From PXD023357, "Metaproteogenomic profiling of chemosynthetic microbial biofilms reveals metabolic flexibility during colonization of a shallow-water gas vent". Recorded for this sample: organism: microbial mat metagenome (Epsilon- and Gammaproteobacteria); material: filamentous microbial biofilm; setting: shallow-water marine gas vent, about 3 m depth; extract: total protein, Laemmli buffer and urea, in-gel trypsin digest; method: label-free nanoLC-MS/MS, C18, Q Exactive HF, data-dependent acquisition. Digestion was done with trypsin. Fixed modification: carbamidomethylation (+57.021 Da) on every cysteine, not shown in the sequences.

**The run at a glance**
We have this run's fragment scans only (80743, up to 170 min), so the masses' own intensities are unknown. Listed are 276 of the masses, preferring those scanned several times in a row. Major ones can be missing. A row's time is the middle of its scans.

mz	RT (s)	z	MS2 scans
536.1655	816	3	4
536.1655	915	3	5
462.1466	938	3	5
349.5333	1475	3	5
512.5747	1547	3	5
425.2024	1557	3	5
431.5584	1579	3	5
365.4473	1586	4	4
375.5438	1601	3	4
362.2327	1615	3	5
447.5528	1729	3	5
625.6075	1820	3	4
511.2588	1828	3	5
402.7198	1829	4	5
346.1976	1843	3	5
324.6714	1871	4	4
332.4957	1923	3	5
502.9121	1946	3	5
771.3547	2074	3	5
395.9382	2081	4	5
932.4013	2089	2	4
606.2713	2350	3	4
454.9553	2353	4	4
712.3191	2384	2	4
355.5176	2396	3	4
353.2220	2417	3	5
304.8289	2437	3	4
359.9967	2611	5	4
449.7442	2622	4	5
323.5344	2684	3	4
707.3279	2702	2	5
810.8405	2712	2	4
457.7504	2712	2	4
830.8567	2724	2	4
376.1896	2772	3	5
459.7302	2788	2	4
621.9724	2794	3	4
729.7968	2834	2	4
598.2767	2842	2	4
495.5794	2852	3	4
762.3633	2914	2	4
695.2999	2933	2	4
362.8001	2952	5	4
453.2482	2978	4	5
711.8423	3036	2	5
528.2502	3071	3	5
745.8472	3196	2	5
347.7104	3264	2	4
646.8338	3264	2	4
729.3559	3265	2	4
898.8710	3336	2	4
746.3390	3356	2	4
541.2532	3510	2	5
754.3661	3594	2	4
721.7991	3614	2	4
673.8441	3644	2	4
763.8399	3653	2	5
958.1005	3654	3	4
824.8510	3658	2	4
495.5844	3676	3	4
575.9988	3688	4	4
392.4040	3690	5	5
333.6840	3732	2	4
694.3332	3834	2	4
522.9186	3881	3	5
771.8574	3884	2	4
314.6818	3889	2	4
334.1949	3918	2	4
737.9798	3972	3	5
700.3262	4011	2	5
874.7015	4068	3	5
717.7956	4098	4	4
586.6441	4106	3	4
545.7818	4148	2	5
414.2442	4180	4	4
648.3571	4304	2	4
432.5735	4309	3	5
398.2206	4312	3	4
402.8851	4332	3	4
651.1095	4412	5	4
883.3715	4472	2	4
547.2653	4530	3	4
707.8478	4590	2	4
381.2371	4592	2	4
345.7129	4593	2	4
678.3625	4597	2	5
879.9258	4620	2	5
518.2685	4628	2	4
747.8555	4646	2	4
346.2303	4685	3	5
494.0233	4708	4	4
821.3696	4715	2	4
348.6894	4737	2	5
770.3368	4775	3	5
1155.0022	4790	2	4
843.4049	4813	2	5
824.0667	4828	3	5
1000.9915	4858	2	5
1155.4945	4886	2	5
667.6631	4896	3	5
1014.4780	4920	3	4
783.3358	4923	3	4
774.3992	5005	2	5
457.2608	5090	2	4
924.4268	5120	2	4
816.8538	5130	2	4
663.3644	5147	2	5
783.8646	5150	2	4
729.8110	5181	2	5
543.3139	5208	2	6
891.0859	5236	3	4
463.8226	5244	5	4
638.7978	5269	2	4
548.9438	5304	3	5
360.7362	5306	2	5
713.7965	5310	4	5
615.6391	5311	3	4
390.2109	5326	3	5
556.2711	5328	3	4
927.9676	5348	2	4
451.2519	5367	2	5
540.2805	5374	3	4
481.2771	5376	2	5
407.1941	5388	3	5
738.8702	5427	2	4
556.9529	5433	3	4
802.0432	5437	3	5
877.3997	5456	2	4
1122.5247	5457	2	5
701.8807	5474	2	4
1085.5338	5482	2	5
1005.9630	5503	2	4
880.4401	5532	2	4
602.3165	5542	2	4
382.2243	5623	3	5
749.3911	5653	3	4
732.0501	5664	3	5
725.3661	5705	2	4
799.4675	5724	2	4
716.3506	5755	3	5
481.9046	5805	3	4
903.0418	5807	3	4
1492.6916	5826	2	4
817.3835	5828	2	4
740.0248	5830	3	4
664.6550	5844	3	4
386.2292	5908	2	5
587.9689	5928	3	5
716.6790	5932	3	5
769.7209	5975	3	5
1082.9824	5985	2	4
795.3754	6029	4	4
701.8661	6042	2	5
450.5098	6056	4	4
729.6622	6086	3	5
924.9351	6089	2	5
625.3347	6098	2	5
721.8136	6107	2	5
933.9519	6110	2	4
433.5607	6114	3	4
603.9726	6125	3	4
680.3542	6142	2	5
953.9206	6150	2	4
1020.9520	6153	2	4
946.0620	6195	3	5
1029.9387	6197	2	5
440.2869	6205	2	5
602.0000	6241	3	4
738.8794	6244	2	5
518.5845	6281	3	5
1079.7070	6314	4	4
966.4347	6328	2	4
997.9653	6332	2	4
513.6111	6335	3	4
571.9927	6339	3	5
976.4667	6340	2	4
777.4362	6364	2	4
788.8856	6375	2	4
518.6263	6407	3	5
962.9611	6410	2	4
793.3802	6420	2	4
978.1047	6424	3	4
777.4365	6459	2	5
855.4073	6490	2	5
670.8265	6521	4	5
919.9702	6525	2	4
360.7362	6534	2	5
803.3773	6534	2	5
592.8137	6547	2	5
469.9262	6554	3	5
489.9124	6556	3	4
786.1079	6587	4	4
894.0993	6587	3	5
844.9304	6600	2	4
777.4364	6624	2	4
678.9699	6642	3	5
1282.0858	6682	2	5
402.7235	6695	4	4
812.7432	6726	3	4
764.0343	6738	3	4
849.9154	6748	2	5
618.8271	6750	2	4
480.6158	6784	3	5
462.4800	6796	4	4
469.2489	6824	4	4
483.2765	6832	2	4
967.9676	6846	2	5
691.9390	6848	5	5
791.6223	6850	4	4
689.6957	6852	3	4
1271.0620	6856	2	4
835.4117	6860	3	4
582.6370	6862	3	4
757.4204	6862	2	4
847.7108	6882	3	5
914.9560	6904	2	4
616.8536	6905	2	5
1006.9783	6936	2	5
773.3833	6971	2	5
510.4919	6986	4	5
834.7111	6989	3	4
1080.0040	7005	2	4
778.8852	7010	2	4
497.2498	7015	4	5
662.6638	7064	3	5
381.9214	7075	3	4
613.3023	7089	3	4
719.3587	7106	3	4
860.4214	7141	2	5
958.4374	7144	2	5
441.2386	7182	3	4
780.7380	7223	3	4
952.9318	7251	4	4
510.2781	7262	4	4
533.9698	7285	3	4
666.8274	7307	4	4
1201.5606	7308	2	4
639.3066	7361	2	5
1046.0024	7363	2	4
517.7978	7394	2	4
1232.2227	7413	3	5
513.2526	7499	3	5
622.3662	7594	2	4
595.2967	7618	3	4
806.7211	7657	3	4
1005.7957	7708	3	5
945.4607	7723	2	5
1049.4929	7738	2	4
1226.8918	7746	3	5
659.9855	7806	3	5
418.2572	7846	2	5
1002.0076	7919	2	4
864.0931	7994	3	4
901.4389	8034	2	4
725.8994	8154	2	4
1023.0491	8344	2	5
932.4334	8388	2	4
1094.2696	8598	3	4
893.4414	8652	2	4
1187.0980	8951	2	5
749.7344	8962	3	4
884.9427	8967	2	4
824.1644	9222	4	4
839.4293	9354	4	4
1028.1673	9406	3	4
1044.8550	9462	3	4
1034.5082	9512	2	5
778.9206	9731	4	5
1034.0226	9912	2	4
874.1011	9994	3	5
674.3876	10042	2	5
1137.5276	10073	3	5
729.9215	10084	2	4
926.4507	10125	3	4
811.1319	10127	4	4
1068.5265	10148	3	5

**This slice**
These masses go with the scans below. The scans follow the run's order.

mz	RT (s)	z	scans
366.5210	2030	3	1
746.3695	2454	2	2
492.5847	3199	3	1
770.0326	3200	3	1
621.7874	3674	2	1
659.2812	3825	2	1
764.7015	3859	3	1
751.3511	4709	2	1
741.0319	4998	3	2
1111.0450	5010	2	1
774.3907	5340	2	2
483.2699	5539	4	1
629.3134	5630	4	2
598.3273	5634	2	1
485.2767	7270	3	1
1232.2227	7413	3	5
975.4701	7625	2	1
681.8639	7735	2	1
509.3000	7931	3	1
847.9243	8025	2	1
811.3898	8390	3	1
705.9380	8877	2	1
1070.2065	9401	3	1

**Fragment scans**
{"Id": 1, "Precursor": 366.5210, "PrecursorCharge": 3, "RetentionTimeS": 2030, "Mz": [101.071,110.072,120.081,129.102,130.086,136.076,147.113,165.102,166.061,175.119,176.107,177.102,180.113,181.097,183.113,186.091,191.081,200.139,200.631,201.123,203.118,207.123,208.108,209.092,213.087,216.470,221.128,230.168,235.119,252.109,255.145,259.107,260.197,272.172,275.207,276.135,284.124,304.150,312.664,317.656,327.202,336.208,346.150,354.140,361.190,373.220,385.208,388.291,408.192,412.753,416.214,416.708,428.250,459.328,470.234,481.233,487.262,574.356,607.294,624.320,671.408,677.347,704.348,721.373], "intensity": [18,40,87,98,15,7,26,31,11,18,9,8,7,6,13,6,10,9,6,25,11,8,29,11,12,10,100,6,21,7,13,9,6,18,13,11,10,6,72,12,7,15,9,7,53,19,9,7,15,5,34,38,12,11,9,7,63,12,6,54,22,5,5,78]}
Best hit: TFQPHNTPR
Assignment confidence: confident
Peak labels: imm Q = 101.07, imm H = 110.07, imm F = 120.08, y_1 = 175.12, internal-PH-CO = 207.12, a_2 = 221.13, internal-PH = 235.12, internal-HN = 252.11, y_2-NH3 = 255.15, y_2 = 272.17, internal-FQ = 276.14, y_5-NH3++ = 304.15, y_5++ = 312.66, y_6++ = 361.19, y_3 = 373.22, y_7-H2O++ = 416.21, y_7-NH3++ = 416.71, y_4-NH3 = 470.23, y_4 = 487.26, y_5-NH3 = 607.29, y_5 = 624.32, y_6-NH3 = 704.35, y_6 = 721.37
Further peaks fit a co-eluting peptide: AKEVPDAIKK (3+), giving y_1 = 147.11, b_2 = 200.14, y_2 = 275.21, y_3 = 388.29, b_4 = 428.25, y_4 = 459.33, y_5 = 574.36, y_6 = 671.41

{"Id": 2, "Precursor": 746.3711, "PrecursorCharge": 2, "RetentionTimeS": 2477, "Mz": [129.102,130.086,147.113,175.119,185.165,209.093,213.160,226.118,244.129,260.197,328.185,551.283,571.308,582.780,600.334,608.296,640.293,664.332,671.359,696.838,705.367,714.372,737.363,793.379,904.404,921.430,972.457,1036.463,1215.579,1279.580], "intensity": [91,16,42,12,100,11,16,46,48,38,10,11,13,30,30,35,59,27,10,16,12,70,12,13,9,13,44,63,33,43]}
Best hit: VIDKDQEGAM[Oxidation]ELK
Assignment confidence: confident
Peak labels: y_1-H2O = 129.10, y_1-NH3 = 130.09, y_1 = 147.11, a_2 = 185.17, b_2 = 213.16, internal-DK = 244.13, y_2 = 260.20, b_3 = 328.19, b_5 = 571.31, y_10++ = 582.78, y_6-CH4SO = 600.33, y_11-CH4SO++ = 608.30, y_11++ = 640.29, y_6 = 664.33, y_12++ = 696.84, p-CH4SO++ = 714.37, p-H2O++ = 737.36, y_7 = 793.38, y_8-NH3 = 904.40, y_8 = 921.43, y_9-CH4SO = 972.46, y_9 = 1036.46, y_11-CH4SO = 1215.58, y_11 = 1279.58

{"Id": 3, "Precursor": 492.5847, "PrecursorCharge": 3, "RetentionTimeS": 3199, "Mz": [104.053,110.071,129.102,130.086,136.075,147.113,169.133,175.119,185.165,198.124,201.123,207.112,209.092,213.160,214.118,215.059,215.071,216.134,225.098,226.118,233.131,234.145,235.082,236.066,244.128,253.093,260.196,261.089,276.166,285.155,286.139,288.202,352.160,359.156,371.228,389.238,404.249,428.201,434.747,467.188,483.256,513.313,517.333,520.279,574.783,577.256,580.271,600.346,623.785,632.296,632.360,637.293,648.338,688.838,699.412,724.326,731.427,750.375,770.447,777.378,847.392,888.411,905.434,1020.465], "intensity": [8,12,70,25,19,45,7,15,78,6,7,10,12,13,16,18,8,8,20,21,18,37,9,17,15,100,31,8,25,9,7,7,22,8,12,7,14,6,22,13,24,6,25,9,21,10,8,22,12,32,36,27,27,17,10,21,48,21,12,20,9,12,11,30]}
Compared with scan 2, this peptide measures about 16.00 Da lighter. The peaks in common include scan 2's b_2, y_1 and y_2. Moved by the same mass, divided by the ion's charge: scan 2's y_6 to 648.34, y_7 to 777.38, y_8 to 905.43, y_9 to 1020.47, y_10++ to 574.78.
Best hit: VIDKDQEGAMELK
Assignment confidence: confident
Peak labels: imm M = 104.05, y_1-H2O = 129.10, y_1-NH3 = 130.09, y_1 = 147.11, a_2 = 185.17, b_2 = 213.16, y_2 = 260.20, internal-DKD = 359.16, y_3-H2O = 371.23, y_3 = 389.24, y_4 = 520.28, y_10++ = 574.78, y_11-NH3++ = 623.79, y_11++ = 632.30, y_6 = 648.34, y_12++ = 688.84, y_7 = 777.38, y_8-NH3 = 888.41, y_8 = 905.43, y_9 = 1020.47

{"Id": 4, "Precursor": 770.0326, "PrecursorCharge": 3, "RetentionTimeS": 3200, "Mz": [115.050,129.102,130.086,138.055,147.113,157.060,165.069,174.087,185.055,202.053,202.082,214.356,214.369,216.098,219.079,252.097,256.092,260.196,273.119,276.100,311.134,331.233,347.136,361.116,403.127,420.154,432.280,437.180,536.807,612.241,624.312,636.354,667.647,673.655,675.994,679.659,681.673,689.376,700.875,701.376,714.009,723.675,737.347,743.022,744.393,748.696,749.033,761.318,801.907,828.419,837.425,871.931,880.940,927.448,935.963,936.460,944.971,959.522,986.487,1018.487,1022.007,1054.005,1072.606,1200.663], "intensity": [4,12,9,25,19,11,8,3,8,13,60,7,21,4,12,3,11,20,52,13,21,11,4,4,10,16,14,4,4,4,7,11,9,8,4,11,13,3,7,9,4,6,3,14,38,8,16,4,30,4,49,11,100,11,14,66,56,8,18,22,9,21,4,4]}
Best hit: SNAM[Oxidation]QSADSEAQINRQETALK
Assignment confidence: confident
Peak labels: y_1-H2O = 129.10, y_1-NH3 = 130.09, y_1 = 147.11, a_2 = 174.09, b_2-NH3 = 185.06, b_2 = 202.08, internal-QS = 216.10, internal-AM[Oxidation] = 219.08, b_3-NH3 = 256.09, y_2 = 260.20, b_3 = 273.12, internal-M[Oxidation]Q = 276.10, y_3 = 331.23, internal-AM[Oxidation]Q = 347.14, b_4-NH3 = 403.13, b_4 = 420.15, y_4 = 432.28, y_9++ = 536.81, y_11++ = 636.35, y_6 = 689.38, y_12++ = 700.88, y_12++ isotope = 701.38, y_13++ = 744.39, p-CH4SO+++ = 748.70, p-CH4SO+++ isotope = 749.03, y_14++ = 801.91, y_15-H2O++ = 828.42, y_15++ = 837.43, y_16-H2O++ = 871.93, y_16++ = 880.94, y_17-H2O++ = 935.96, y_17-NH3++ = 936.46, y_17++ = 944.97, y_8 = 959.52, y_18-CH4SO++ = 986.49, y_18++ = 1018.49, y_19-CH4SO++ = 1022.01, y_19++ = 1054.01, y_9 = 1072.61, y_10 = 1200.66

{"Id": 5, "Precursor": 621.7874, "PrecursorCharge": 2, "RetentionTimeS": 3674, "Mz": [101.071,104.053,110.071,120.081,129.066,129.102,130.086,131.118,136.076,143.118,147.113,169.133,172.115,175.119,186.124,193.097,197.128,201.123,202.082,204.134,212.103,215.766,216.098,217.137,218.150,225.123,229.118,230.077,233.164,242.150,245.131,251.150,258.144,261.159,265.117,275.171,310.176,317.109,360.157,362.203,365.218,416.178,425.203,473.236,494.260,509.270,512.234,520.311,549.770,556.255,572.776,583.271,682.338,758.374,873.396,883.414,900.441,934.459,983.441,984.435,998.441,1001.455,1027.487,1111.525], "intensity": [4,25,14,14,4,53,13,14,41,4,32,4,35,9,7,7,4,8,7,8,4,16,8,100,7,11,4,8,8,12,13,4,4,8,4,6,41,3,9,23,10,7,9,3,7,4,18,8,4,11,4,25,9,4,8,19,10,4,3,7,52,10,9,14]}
Best hit: MLDSNVASDYK
Assignment confidence: confident
Peak labels: imm M = 104.05, y_1-H2O = 129.10, y_1-NH3 = 130.09, imm Y = 136.08, y_1 = 147.11, internal-LD-CO = 201.12, internal-SN = 202.08, a_2 = 217.14, internal-LD = 229.12, b_2 = 245.13, internal-VAS = 258.14, y_2 = 310.18, internal-DSN = 317.11, b_3 = 360.16, internal-DSNV = 416.18, y_3 = 425.20, y_4 = 512.23, y_5 = 583.27, y_6 = 682.34, y_8 = 883.41, y_9 = 998.44, y_10 = 1111.53

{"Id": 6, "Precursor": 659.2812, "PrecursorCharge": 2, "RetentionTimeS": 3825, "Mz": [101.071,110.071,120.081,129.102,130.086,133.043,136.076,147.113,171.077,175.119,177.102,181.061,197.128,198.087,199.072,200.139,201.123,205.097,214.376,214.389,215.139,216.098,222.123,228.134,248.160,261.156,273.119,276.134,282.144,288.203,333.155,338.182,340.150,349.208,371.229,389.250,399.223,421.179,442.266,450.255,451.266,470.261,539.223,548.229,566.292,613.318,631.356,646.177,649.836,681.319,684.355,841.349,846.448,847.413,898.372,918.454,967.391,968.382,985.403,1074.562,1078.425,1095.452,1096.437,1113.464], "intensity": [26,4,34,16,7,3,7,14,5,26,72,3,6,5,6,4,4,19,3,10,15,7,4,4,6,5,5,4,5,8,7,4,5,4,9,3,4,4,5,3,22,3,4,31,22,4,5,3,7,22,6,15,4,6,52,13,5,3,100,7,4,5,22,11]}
Best hit: GFQSGCDDYIR
Assignment confidence: confident
Peak labels: imm Q = 101.07, imm F = 120.08, imm C(cam) = 133.04, imm Y = 136.08, y_1 = 175.12, a_2 = 177.10, internal-QS-H2O = 198.09, b_2 = 205.10, internal-QS = 216.10, internal-QSG = 273.12, internal-FQ = 276.13, y_2 = 288.20, b_3 = 333.16, y_6++ = 421.18, y_3 = 451.27, y_9-H2O++ = 548.23, y_4 = 566.29, y_5 = 681.32, y_6 = 841.35, y_7 = 898.37, y_8-H2O = 967.39, y_8-NH3 = 968.38, y_8 = 985.40, y_9-H2O = 1095.45, y_9-NH3 = 1096.44, y_9 = 1113.46

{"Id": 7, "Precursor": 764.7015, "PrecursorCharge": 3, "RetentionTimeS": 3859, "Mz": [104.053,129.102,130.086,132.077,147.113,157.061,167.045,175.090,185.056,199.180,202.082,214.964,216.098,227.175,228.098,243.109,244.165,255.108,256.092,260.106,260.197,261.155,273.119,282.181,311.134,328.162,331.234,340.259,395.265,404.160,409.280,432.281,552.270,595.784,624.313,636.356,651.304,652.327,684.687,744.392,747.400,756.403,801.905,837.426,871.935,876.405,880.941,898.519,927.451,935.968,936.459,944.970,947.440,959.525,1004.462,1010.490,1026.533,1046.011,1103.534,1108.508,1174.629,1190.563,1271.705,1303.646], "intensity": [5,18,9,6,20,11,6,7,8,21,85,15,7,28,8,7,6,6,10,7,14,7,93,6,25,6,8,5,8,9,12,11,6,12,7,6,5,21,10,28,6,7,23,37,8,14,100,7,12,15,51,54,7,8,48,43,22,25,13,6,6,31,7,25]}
Against scan 4, this peptide measures about 15.99 Da lighter. The peaks in common include scan 4's y_4, y_8, y_11++, y_13++, y_14++, y_15++, y_16++ and y_17++. Shifted by that mass, divided by the ion's charge: that scan's b_4 to 404.16, y_18++ to 1010.49, y_19++ to 1046.01.
Best hit: SNAMQSADSEAQINRQETALK
Assignment confidence: confident
Peak labels: imm M = 104.05, y_1-H2O = 129.10, y_1-NH3 = 130.09, y_1 = 147.11, b_2-NH3 = 185.06, b_2 = 202.08, internal-QS = 216.10, b_3-H2O = 255.11, b_3-NH3 = 256.09, internal-MQ = 260.11, y_2 = 260.20, b_3 = 273.12, y_3 = 331.23, b_4 = 404.16, y_4 = 432.28, y_11++ = 636.36, y_13++ = 744.39, y_14++ = 801.91, y_15++ = 837.43, y_16-H2O++ = 871.94, y_16++ = 880.94, y_17-H2O++ = 935.97, y_17-NH3++ = 936.46, y_17++ = 944.97, y_8 = 959.53, y_18++ = 1010.49, y_19++ = 1046.01, y_11 = 1271.71

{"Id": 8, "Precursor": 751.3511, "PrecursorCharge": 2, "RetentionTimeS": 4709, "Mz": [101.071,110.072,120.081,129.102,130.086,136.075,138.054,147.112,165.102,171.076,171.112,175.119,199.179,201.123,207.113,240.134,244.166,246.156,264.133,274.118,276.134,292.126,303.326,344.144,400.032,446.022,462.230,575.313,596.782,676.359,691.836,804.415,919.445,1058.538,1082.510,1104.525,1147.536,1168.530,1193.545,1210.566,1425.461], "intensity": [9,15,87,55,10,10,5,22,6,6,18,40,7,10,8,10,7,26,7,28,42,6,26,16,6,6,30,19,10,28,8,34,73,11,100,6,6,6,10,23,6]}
Best hit: GSFQYN[Deamidated]QTLSEAR
Assignment confidence: confident
Peak labels: imm Q = 101.07, imm F = 120.08, imm Y = 136.08, y_1 = 175.12, internal-LS = 201.12, y_2 = 246.16, a_3 = 264.13, b_3-H2O = 274.12, internal-FQ = 276.13, b_3 = 292.13, y_4 = 462.23, y_5 = 575.31, y_10-H2O++ = 596.78, y_6 = 676.36, y_7 = 804.42, y_8 = 919.45, y_9 = 1082.51, y_10-NH3 = 1193.55, y_10 = 1210.57

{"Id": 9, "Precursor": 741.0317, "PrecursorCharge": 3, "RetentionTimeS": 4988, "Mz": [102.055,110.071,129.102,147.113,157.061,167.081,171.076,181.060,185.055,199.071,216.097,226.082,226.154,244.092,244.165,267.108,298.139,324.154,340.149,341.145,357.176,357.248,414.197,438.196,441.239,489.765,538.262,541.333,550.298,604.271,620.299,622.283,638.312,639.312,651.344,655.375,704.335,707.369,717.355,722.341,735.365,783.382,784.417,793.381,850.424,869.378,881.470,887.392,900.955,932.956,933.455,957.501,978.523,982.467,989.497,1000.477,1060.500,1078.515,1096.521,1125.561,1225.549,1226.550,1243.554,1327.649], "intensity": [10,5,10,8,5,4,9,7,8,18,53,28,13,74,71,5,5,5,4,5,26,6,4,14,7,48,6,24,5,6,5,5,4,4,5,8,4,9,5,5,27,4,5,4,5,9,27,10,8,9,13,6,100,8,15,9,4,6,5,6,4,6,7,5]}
Best hit: NELGIEHTTTM[Oxidation]PPENPSLPK
Assignment confidence: confident
Peak labels: imm E = 102.06, imm H = 110.07, y_1-H2O = 129.10, y_1 = 147.11, a_2 = 216.10, b_2-H2O = 226.08, y_2-H2O = 226.15, b_2 = 244.09, y_2 = 244.17, internal-EH = 267.11, internal-PPE = 324.15, b_3-NH3 = 340.15, internal-PEN = 341.15, b_3 = 357.18, y_3 = 357.25, b_4 = 414.20, internal-PPEN = 438.20, y_8++ = 441.24, y_9++ = 489.77, y_5 = 541.33, b_11++ = 622.28, b_6-H2O = 638.31, y_6 = 655.38, y_14++ = 783.38, y_7 = 784.42, b_7 = 793.38, y_8 = 881.47, y_17-CH4SO++ = 900.96, y_17++ = 932.96, y_17++ isotope = 933.46, y_18-CH4SO++ = 957.50, y_9 = 978.52, y_18++ = 989.50, b_10-H2O = 1078.52, b_10 = 1096.52, y_10 = 1125.56, b_11-H2O = 1225.55, b_11-H2O isotope = 1226.55, b_11 = 1243.55, y_12 = 1327.65

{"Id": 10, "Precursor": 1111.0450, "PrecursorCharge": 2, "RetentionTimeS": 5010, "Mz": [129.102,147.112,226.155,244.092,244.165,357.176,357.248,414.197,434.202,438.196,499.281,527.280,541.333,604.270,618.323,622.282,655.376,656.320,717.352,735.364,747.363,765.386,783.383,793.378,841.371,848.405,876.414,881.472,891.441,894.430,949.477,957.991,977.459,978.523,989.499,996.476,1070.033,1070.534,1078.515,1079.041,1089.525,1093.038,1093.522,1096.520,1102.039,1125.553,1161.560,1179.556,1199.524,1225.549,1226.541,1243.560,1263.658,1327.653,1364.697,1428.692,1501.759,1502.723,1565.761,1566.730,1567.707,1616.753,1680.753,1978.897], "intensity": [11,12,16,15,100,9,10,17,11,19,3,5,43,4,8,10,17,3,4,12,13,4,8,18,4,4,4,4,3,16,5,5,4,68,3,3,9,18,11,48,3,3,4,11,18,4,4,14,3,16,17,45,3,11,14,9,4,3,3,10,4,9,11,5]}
Same neutral mass as scan 9, at another charge and at about the same time. Recurring here: that scan's y_5, y_6, y_8, y_9, y_10, y_12, y_14++ and y_18++.
Best hit: NELGIEHTTTM[Oxidation]PPENPSLPK
Assignment confidence: confident
Peak labels: y_1-H2O = 129.10, y_1 = 147.11, y_2-H2O = 226.16, b_2 = 244.09, y_2 = 244.17, b_3 = 357.18, y_3 = 357.25, b_4 = 414.20, internal-PPEN = 438.20, b_5 = 527.28, y_5 = 541.33, b_11++ = 622.28, y_6 = 655.38, b_6 = 656.32, a_7 = 765.39, y_14++ = 783.38, b_7 = 793.38, b_8-H2O = 876.41, y_8 = 881.47, b_8 = 894.43, b_9-H2O = 977.46, y_9 = 978.52, y_18++ = 989.50, b_10-H2O = 1078.52, p-CH4SO++ = 1079.04, b_10 = 1096.52, p-H2O++ = 1102.04, y_10 = 1125.55, b_11-CH4SO = 1179.56, b_11-H2O = 1225.55, b_11-NH3 = 1226.54, b_11 = 1243.56, y_12-CH4SO = 1263.66, y_12 = 1327.65, y_13-CH4SO = 1364.70, y_13 = 1428.69, y_14-CH4SO = 1501.76, y_14 = 1565.76, b_15-CH4SO = 1616.75, b_15 = 1680.75

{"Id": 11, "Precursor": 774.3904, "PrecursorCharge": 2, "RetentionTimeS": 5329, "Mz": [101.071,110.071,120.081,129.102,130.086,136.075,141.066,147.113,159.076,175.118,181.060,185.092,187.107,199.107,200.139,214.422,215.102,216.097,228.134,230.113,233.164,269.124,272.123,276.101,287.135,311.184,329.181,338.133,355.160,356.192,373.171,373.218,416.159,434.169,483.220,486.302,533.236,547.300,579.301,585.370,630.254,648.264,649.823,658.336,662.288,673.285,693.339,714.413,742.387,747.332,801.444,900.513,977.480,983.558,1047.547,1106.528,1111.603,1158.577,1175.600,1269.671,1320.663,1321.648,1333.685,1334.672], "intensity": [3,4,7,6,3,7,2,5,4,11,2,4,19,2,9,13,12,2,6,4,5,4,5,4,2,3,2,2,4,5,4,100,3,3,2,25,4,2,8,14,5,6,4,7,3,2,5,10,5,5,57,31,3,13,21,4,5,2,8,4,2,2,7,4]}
Best hit: DVGTQM[Oxidation]VSEVIPTR
Assignment confidence: confident
Peak labels: imm Q = 101.07, internal-GT-H2O = 141.07, internal-GT = 159.08, y_1 = 175.12, a_2 = 187.11, internal-PT = 199.11, b_2 = 215.10, internal-TQ = 230.11, internal-GTQ-H2O = 269.12, b_3 = 272.12, internal-QM[Oxidation] = 276.10, internal-GTQ = 287.14, b_4-H2O = 355.16, y_3-NH3 = 356.19, b_4 = 373.17, y_3 = 373.22, internal-GTQM[Oxidation] = 434.17, b_5-H2O = 483.22, y_4 = 486.30, y_10-H2O++ = 579.30, y_5 = 585.37, b_6-H2O = 630.25, b_6 = 648.26, y_12-H2O++ = 658.34, y_6 = 714.41, p-CH4SO++ = 742.39, b_7 = 747.33, y_7 = 801.44, y_8 = 900.51, y_9 = 1047.55, y_10-CH4SO = 1111.60, y_10-NH3 = 1158.58, y_10 = 1175.60, y_12-CH4SO = 1269.67, y_12 = 1333.69

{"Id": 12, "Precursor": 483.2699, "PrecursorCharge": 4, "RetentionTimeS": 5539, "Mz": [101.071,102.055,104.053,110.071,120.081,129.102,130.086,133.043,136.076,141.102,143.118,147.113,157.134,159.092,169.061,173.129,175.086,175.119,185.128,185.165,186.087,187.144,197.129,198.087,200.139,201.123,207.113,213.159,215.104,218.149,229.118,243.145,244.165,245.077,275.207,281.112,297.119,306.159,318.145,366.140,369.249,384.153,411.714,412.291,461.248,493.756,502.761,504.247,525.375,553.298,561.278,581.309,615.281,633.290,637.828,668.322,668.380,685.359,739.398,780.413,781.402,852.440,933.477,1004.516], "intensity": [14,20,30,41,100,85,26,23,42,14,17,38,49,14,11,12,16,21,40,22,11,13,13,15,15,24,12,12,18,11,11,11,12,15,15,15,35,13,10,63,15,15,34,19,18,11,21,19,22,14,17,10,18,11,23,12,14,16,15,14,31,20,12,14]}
Best hit: AKLVIMGGGVAGHTTATFAK
Assignment confidence: fairly confident
Peak labels: imm M = 104.05, imm H = 110.07, imm F = 120.08, y_1-H2O = 129.10, y_1-NH3 = 130.09, y_1 = 147.11, b_2 = 200.14, y_2-NH3 = 201.12, y_2 = 218.15, b_4 = 412.29, y_10-H2O++ = 493.76, y_10++ = 502.76, b_5 = 525.38, y_14++ = 637.83, y_7 = 739.40, y_9 = 933.48, y_10 = 1004.52

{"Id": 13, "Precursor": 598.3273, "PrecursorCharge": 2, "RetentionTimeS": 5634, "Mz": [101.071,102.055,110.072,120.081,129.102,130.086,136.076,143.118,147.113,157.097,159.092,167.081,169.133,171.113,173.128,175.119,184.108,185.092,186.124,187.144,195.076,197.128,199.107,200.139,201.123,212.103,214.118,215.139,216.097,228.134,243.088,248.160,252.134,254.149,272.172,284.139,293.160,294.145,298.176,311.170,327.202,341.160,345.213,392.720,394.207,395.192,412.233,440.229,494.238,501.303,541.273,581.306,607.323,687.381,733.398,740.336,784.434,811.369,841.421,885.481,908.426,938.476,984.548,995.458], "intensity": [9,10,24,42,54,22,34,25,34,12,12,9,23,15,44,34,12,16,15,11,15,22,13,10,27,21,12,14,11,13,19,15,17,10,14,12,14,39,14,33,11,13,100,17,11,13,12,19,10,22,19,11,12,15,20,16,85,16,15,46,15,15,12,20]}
Best hit: NPVTPWGVPTK
Assignment confidence: confident
Peak labels: y_1-H2O = 129.10, y_1-NH3 = 130.09, y_1 = 147.11, internal-GV = 157.10, imm W = 159.09, internal-PV-CO = 169.13, internal-TP-CO = 171.11, internal-VT-CO = 173.13, a_2 = 184.11, b_2-NH3 = 195.08, internal-PV = 197.13, internal-TP = 199.11, internal-VT = 201.12, b_2 = 212.10, y_2 = 248.16, internal-GVP = 254.15, internal-PW = 284.14, b_3-H2O = 293.16, b_3-NH3 = 294.15, internal-PVT = 298.18, b_3 = 311.17, y_3-H2O = 327.20, internal-PWG = 341.16, y_3 = 345.21, y_7++ = 392.72, b_4-H2O = 394.21, b_4-NH3 = 395.19, internal-PWGV = 440.23, y_5 = 501.30, internal-PVTPW = 581.31, y_6 = 687.38, y_7 = 784.43, y_8 = 885.48, y_9 = 984.55

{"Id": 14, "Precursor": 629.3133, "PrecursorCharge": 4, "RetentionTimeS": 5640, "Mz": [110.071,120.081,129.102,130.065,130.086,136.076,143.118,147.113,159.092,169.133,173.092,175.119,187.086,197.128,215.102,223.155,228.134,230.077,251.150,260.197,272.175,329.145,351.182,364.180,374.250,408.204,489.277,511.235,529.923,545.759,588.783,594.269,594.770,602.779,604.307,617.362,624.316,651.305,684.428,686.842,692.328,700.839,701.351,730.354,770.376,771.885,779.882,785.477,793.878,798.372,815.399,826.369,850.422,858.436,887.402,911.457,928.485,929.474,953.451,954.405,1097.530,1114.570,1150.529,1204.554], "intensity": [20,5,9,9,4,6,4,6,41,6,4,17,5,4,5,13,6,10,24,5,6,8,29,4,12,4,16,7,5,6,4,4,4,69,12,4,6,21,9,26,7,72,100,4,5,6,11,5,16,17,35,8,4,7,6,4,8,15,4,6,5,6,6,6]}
Best hit: HLMEISQNHNPVWINPDDAKR
Assignment confidence: confident
Peak labels: imm H = 110.07, imm W = 159.09, internal-PV-CO = 169.13, y_1 = 175.12, internal-PV = 197.13, a_2 = 223.16, internal-IN = 228.13, b_2 = 251.15, y_6++ = 351.18, y_3 = 374.25, y_7++ = 408.20, y_4 = 489.28, b_4 = 511.24, b_9++ = 545.76, b_10-NH3++ = 594.27, b_10-NH3++ isotope = 594.77, b_10++ = 602.78, y_5 = 604.31, b_5 = 624.32, b_11++ = 651.31, b_12-NH3++ = 692.33, b_12++ = 700.84, y_6 = 701.35, b_13++ = 793.88, y_7-NH3 = 798.37, y_7 = 815.40, b_14++ = 850.42, y_8-NH3 = 911.46, y_8 = 928.49, b_8 = 953.45, y_9-NH3 = 1097.53, y_9 = 1114.57, b_10 = 1204.55

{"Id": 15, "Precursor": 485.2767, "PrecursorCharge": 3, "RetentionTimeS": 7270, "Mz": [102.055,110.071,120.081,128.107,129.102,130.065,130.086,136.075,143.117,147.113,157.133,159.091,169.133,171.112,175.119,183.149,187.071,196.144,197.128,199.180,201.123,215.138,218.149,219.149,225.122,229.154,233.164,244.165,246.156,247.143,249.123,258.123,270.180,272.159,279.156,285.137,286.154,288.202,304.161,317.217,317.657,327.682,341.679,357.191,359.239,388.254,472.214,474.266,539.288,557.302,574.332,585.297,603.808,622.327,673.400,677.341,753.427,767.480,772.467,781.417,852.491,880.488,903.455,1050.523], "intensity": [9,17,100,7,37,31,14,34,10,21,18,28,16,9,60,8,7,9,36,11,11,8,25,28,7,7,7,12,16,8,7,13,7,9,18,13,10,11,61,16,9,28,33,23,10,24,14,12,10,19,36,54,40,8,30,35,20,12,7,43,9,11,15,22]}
Best hit: ADRELPVVWAVAK
Assignment confidence: confident
Peak labels: imm E = 102.06, y_1-H2O = 129.10, y_1-NH3 = 130.09, y_1 = 147.11, imm W = 159.09, b_2 = 187.07, y_2-NH3 = 201.12, y_2 = 218.15, y_5-NH3++ = 279.16, y_3 = 317.22, b_6++ = 341.68, internal-VWA = 357.19, y_4 = 388.25, b_4 = 472.21, y_5-NH3 = 557.30, y_5 = 574.33, b_5 = 585.30, y_6 = 673.40, a_7 = 753.43, y_7 = 772.47, b_7 = 781.42, y_8-NH3 = 852.49, b_8 = 880.49

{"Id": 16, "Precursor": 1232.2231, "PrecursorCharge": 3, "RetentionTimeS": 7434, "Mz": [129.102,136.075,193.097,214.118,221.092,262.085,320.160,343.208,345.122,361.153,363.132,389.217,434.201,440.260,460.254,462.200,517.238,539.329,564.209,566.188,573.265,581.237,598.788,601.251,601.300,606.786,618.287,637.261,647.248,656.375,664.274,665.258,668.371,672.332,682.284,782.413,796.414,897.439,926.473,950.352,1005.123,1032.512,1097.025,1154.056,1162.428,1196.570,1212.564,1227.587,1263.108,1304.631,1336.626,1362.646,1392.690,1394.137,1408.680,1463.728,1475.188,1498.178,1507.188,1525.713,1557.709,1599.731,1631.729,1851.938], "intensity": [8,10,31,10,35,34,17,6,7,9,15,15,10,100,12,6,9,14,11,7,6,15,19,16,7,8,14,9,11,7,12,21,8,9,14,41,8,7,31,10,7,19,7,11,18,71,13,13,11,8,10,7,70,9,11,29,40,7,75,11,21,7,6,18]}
Best hit: no reliable match

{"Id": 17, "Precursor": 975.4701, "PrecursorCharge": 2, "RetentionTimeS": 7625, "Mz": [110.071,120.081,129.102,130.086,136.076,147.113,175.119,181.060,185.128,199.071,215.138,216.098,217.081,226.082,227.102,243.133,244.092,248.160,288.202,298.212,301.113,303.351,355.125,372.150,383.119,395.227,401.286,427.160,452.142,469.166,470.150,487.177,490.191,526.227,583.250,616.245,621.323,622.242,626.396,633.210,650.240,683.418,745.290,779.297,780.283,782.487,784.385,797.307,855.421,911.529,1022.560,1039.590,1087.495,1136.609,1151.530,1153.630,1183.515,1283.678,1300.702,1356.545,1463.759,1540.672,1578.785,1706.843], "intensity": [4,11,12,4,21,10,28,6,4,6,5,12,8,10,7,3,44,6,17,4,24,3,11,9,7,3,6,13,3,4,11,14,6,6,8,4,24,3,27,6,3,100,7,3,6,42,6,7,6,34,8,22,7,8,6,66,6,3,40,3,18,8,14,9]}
Best hit: NEGADYFNQEVGPQILR
Assignment confidence: confident
Peak labels: imm F = 120.08, imm Y = 136.08, y_1 = 175.12, a_2 = 216.10, b_2-H2O = 226.08, b_2 = 244.09, y_2 = 288.20, b_3 = 301.11, b_4-NH3 = 355.13, b_4 = 372.15, y_3 = 401.29, b_5-H2O = 469.17, b_5-NH3 = 470.15, b_5 = 487.18, a_6 = 622.24, y_5 = 626.40, b_6-NH3 = 633.21, b_6 = 650.24, y_6 = 683.42, b_7-H2O = 779.30, b_7-NH3 = 780.28, y_7 = 782.49, b_7 = 797.31, y_8 = 911.53, y_9-NH3 = 1022.56, y_9 = 1039.59, y_10-NH3 = 1136.61, y_10 = 1153.63, y_11-NH3 = 1283.68, y_11 = 1300.70, y_12 = 1463.76, y_13 = 1578.79, y_15 = 1706.84

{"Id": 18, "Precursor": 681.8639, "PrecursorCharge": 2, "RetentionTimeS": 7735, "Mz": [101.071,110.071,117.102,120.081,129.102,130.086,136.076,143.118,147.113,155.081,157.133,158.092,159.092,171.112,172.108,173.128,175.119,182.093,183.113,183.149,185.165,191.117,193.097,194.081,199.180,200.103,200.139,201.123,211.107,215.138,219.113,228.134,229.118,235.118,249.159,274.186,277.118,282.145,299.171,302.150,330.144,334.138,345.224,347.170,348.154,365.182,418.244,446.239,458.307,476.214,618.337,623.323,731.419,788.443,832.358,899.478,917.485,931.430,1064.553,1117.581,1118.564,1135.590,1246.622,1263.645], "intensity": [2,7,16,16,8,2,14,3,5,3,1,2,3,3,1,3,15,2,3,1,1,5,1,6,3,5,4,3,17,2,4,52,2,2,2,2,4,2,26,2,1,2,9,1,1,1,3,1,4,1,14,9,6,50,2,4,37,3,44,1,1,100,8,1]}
Best hit: VQAFEGVCIALR
Assignment confidence: confident
Peak labels: imm Q = 101.07, imm F = 120.08, y_1-NH3 = 158.09, internal-QA-CO = 172.11, y_1 = 175.12, internal-AF-CO = 191.12, internal-QA = 200.10, a_2 = 200.14, b_2-NH3 = 211.11, internal-AF = 219.11, b_2 = 228.13, internal-FE = 277.12, b_3-NH3 = 282.15, b_3 = 299.17, internal-AFE-H2O = 330.14, internal-FEG = 334.14, internal-QAF = 347.17, internal-AFE = 348.15, a_4 = 418.24, b_4 = 446.24, internal-QAFE = 476.21, y_11-H2O++ = 623.32, y_6 = 731.42, y_7 = 788.44, y_8-H2O = 899.48, y_8 = 917.49, y_9 = 1064.55, y_10-H2O = 1117.58, y_10-NH3 = 1118.56, y_10 = 1135.59, y_11-NH3 = 1246.62, y_11 = 1263.65

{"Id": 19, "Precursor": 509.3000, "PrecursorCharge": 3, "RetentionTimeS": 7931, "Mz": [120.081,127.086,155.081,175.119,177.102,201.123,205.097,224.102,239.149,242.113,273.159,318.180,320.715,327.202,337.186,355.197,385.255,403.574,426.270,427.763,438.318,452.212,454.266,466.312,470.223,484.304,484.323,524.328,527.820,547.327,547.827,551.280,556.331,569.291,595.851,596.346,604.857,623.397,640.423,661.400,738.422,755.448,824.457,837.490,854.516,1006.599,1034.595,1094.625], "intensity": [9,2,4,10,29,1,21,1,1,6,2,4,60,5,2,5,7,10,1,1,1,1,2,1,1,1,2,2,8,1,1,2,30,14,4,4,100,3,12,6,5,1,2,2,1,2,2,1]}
Best hit: GFLPGSLVDVRPIR
Assignment confidence: confident
Peak labels: imm F = 120.08, internal-PG-CO = 127.09, internal-PG = 155.08, y_1 = 175.12, a_2 = 177.10, internal-SL = 201.12, b_2 = 205.10, internal-PGS-H2O = 224.10, internal-PGS = 242.11, b_3 = 318.18, y_5++ = 320.72, internal-LPGS = 355.20, y_3 = 385.26, y_11+++ = 403.57, y_7++ = 427.76, internal-PGSLV = 454.27, internal-VRPI = 466.31, y_8++ = 484.30, y_4-NH3 = 524.33, y_9++ = 527.82, y_10-H2O++ = 547.33, y_10-H2O++ isotope = 547.83, y_10++ = 556.33, internal-PGSLVD = 569.29, y_11-H2O++ = 595.85, y_11-NH3++ = 596.35, y_11++ = 604.86, y_5-NH3 = 623.40, y_5 = 640.42, y_12++ = 661.40, y_6-NH3 = 738.42, y_6 = 755.45, y_7-NH3 = 837.49, y_7 = 854.52, y_10-NH3 = 1094.63

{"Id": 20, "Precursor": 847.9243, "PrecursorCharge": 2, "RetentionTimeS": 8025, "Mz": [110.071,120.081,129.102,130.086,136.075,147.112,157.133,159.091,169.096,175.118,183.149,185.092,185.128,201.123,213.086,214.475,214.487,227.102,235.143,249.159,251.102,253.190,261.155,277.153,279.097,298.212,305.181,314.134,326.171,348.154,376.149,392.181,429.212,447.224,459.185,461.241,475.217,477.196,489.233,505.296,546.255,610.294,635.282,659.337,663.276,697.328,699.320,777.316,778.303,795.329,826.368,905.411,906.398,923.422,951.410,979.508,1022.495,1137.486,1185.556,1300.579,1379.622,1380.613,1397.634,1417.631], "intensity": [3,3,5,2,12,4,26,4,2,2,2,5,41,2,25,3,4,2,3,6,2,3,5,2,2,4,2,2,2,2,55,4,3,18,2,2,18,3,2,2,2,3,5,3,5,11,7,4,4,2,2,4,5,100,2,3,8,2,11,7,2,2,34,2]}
Best hit: AIIPDYVPESYWNK
Assignment confidence: confident
Peak labels: y_1-H2O = 129.10, y_1-NH3 = 130.09, imm Y = 136.08, y_1 = 147.11, a_2 = 157.13, imm W = 159.09, internal-PD-CO = 185.09, b_2 = 185.13, internal-PD = 213.09, internal-PE = 227.10, internal-SY = 251.10, y_2 = 261.16, internal-DY = 279.10, b_3 = 298.21, internal-PES = 314.13, internal-IPD = 326.17, internal-PDY = 376.15, internal-PDYV = 475.22, internal-PESY = 477.20, internal-IPDY = 489.23, y_4 = 610.29, internal-PESYW = 663.28, y_5 = 697.33, y_11++ = 699.32, internal-PESYWN = 777.32, y_6 = 826.37, y_7-H2O = 905.41, y_7-NH3 = 906.40, y_7 = 923.42, y_8 = 1022.50, y_9 = 1185.56, y_10 = 1300.58, y_11-H2O = 1379.62, y_11-NH3 = 1380.61, y_11 = 1397.63

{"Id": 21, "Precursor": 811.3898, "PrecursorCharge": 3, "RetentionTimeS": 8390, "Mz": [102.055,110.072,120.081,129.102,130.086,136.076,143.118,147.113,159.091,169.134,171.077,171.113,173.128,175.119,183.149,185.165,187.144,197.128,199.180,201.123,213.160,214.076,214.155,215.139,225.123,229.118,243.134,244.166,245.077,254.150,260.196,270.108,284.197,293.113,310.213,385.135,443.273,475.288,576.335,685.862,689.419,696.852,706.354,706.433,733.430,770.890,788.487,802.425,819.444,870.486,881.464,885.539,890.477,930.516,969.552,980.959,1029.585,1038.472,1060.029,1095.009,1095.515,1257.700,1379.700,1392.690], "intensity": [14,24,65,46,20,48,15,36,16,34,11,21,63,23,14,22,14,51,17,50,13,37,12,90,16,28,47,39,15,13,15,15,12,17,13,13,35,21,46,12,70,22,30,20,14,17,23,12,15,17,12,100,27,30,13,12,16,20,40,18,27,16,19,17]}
Best hit: none found

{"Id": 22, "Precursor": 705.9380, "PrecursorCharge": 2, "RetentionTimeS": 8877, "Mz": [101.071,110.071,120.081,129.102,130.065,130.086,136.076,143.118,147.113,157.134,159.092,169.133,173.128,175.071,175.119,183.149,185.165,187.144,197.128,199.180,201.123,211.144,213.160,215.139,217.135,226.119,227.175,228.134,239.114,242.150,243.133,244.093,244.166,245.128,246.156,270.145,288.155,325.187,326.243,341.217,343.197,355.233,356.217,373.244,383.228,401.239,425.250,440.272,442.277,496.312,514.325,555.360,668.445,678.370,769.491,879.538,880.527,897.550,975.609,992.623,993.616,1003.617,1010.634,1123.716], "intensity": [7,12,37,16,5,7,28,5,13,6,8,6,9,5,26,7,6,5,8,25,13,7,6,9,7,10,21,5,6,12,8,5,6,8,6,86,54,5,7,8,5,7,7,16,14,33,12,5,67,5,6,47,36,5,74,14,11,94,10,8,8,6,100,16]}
Best hit: SSLILQTLLPVAR
Assignment confidence: confident
Peak labels: imm Q = 101.07, internal-PV-CO = 169.13, internal-SL-CO = 173.13, b_2 = 175.07, y_1 = 175.12, internal-LP-CO = 183.15, internal-TL-CO = 187.14, internal-PV = 197.13, internal-LI-CO = 199.18, internal-SL = 201.12, internal-LP = 211.14, internal-TL = 215.14, internal-LI = 227.18, internal-LQ = 242.15, y_2 = 246.16, b_3-H2O = 270.15, b_3 = 288.16, internal-LQT-H2O = 325.19, internal-LQT = 343.20, internal-ILQ = 355.23, a_4 = 373.24, b_4-H2O = 383.23, b_4 = 401.24, y_4-NH3 = 425.25, y_8-H2O++ = 440.27, y_4 = 442.28, b_5-H2O = 496.31, b_5 = 514.33, y_5 = 555.36, y_6 = 668.45, y_7 = 769.49, y_8-H2O = 879.54, y_8-NH3 = 880.53, y_8 = 897.55, y_9-H2O = 992.62, y_9-NH3 = 993.62, y_9 = 1010.63, y_10 = 1123.72

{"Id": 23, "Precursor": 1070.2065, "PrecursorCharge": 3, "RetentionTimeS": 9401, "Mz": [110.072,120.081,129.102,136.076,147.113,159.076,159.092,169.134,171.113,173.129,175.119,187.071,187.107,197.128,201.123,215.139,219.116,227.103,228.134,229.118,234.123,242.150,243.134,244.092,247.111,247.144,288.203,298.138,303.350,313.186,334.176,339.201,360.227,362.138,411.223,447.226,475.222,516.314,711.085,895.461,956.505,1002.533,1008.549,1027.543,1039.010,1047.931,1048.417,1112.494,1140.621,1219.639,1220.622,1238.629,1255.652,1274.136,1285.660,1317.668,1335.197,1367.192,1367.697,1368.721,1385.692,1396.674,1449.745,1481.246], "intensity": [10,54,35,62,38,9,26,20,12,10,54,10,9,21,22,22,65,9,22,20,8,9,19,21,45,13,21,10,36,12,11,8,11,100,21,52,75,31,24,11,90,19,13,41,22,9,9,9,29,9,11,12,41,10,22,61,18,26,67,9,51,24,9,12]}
Best hit: MIDIVSATSDTIDSLM[Oxidation]KLDLAPEVDVEIR selected as M+3
Assignment confidence: fairly confident
Peak labels: y_1 = 175.12, y_2 = 288.20, internal-APE = 298.14, internal-LAPE = 411.22, y_4 = 516.31, y_8 = 956.51, y_9 = 1027.54, y_10 = 1140.62, b_23++ = 1238.63, y_11 = 1255.65, y_23++ = 1274.14, y_24-CH4SO++ = 1285.66, y_24++ = 1317.67, y_25-CH4SO++ = 1335.20, y_25++ = 1367.19, y_25++ isotope = 1367.70, y_12 = 1368.72, y_27++ = 1481.25

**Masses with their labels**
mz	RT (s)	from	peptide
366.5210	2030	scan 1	TFQPHNTPR
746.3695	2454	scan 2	VIDKDQEGAM[Oxidation]ELK
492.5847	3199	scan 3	VIDKDQEGAMELK
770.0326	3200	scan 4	SNAM[Oxidation]QSADSEAQINRQETALK
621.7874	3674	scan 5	MLDSNVASDYK
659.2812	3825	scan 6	GFQSGCDDYIR
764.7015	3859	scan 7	SNAMQSADSEAQINRQETALK
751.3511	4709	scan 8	GSFQYN[Deamidated]QTLSEAR
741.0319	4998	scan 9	NELGIEHTTTM[Oxidation]PPENPSLPK
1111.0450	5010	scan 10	NELGIEHTTTM[Oxidation]PPENPSLPK
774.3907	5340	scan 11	DVGTQM[Oxidation]VSEVIPTR
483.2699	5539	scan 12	AKLVIMGGGVAGHTTATFAK
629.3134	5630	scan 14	HLMEISQNHNPVWINPDDAKR
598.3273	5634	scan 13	NPVTPWGVPTK
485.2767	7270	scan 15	ADRELPVVWAVAK
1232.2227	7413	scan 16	unlabelled
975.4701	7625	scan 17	NEGADYFNQEVGPQILR
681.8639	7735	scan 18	VQAFEGVCIALR
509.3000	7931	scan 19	GFLPGSLVDVRPIR
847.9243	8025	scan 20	AIIPDYVPESYWNK
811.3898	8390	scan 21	unlabelled
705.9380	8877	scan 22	SSLILQTLLPVAR
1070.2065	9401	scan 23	MIDIVSATSDTIDSLM[Oxidation]KLDLAPEVDVEIR selected as M+3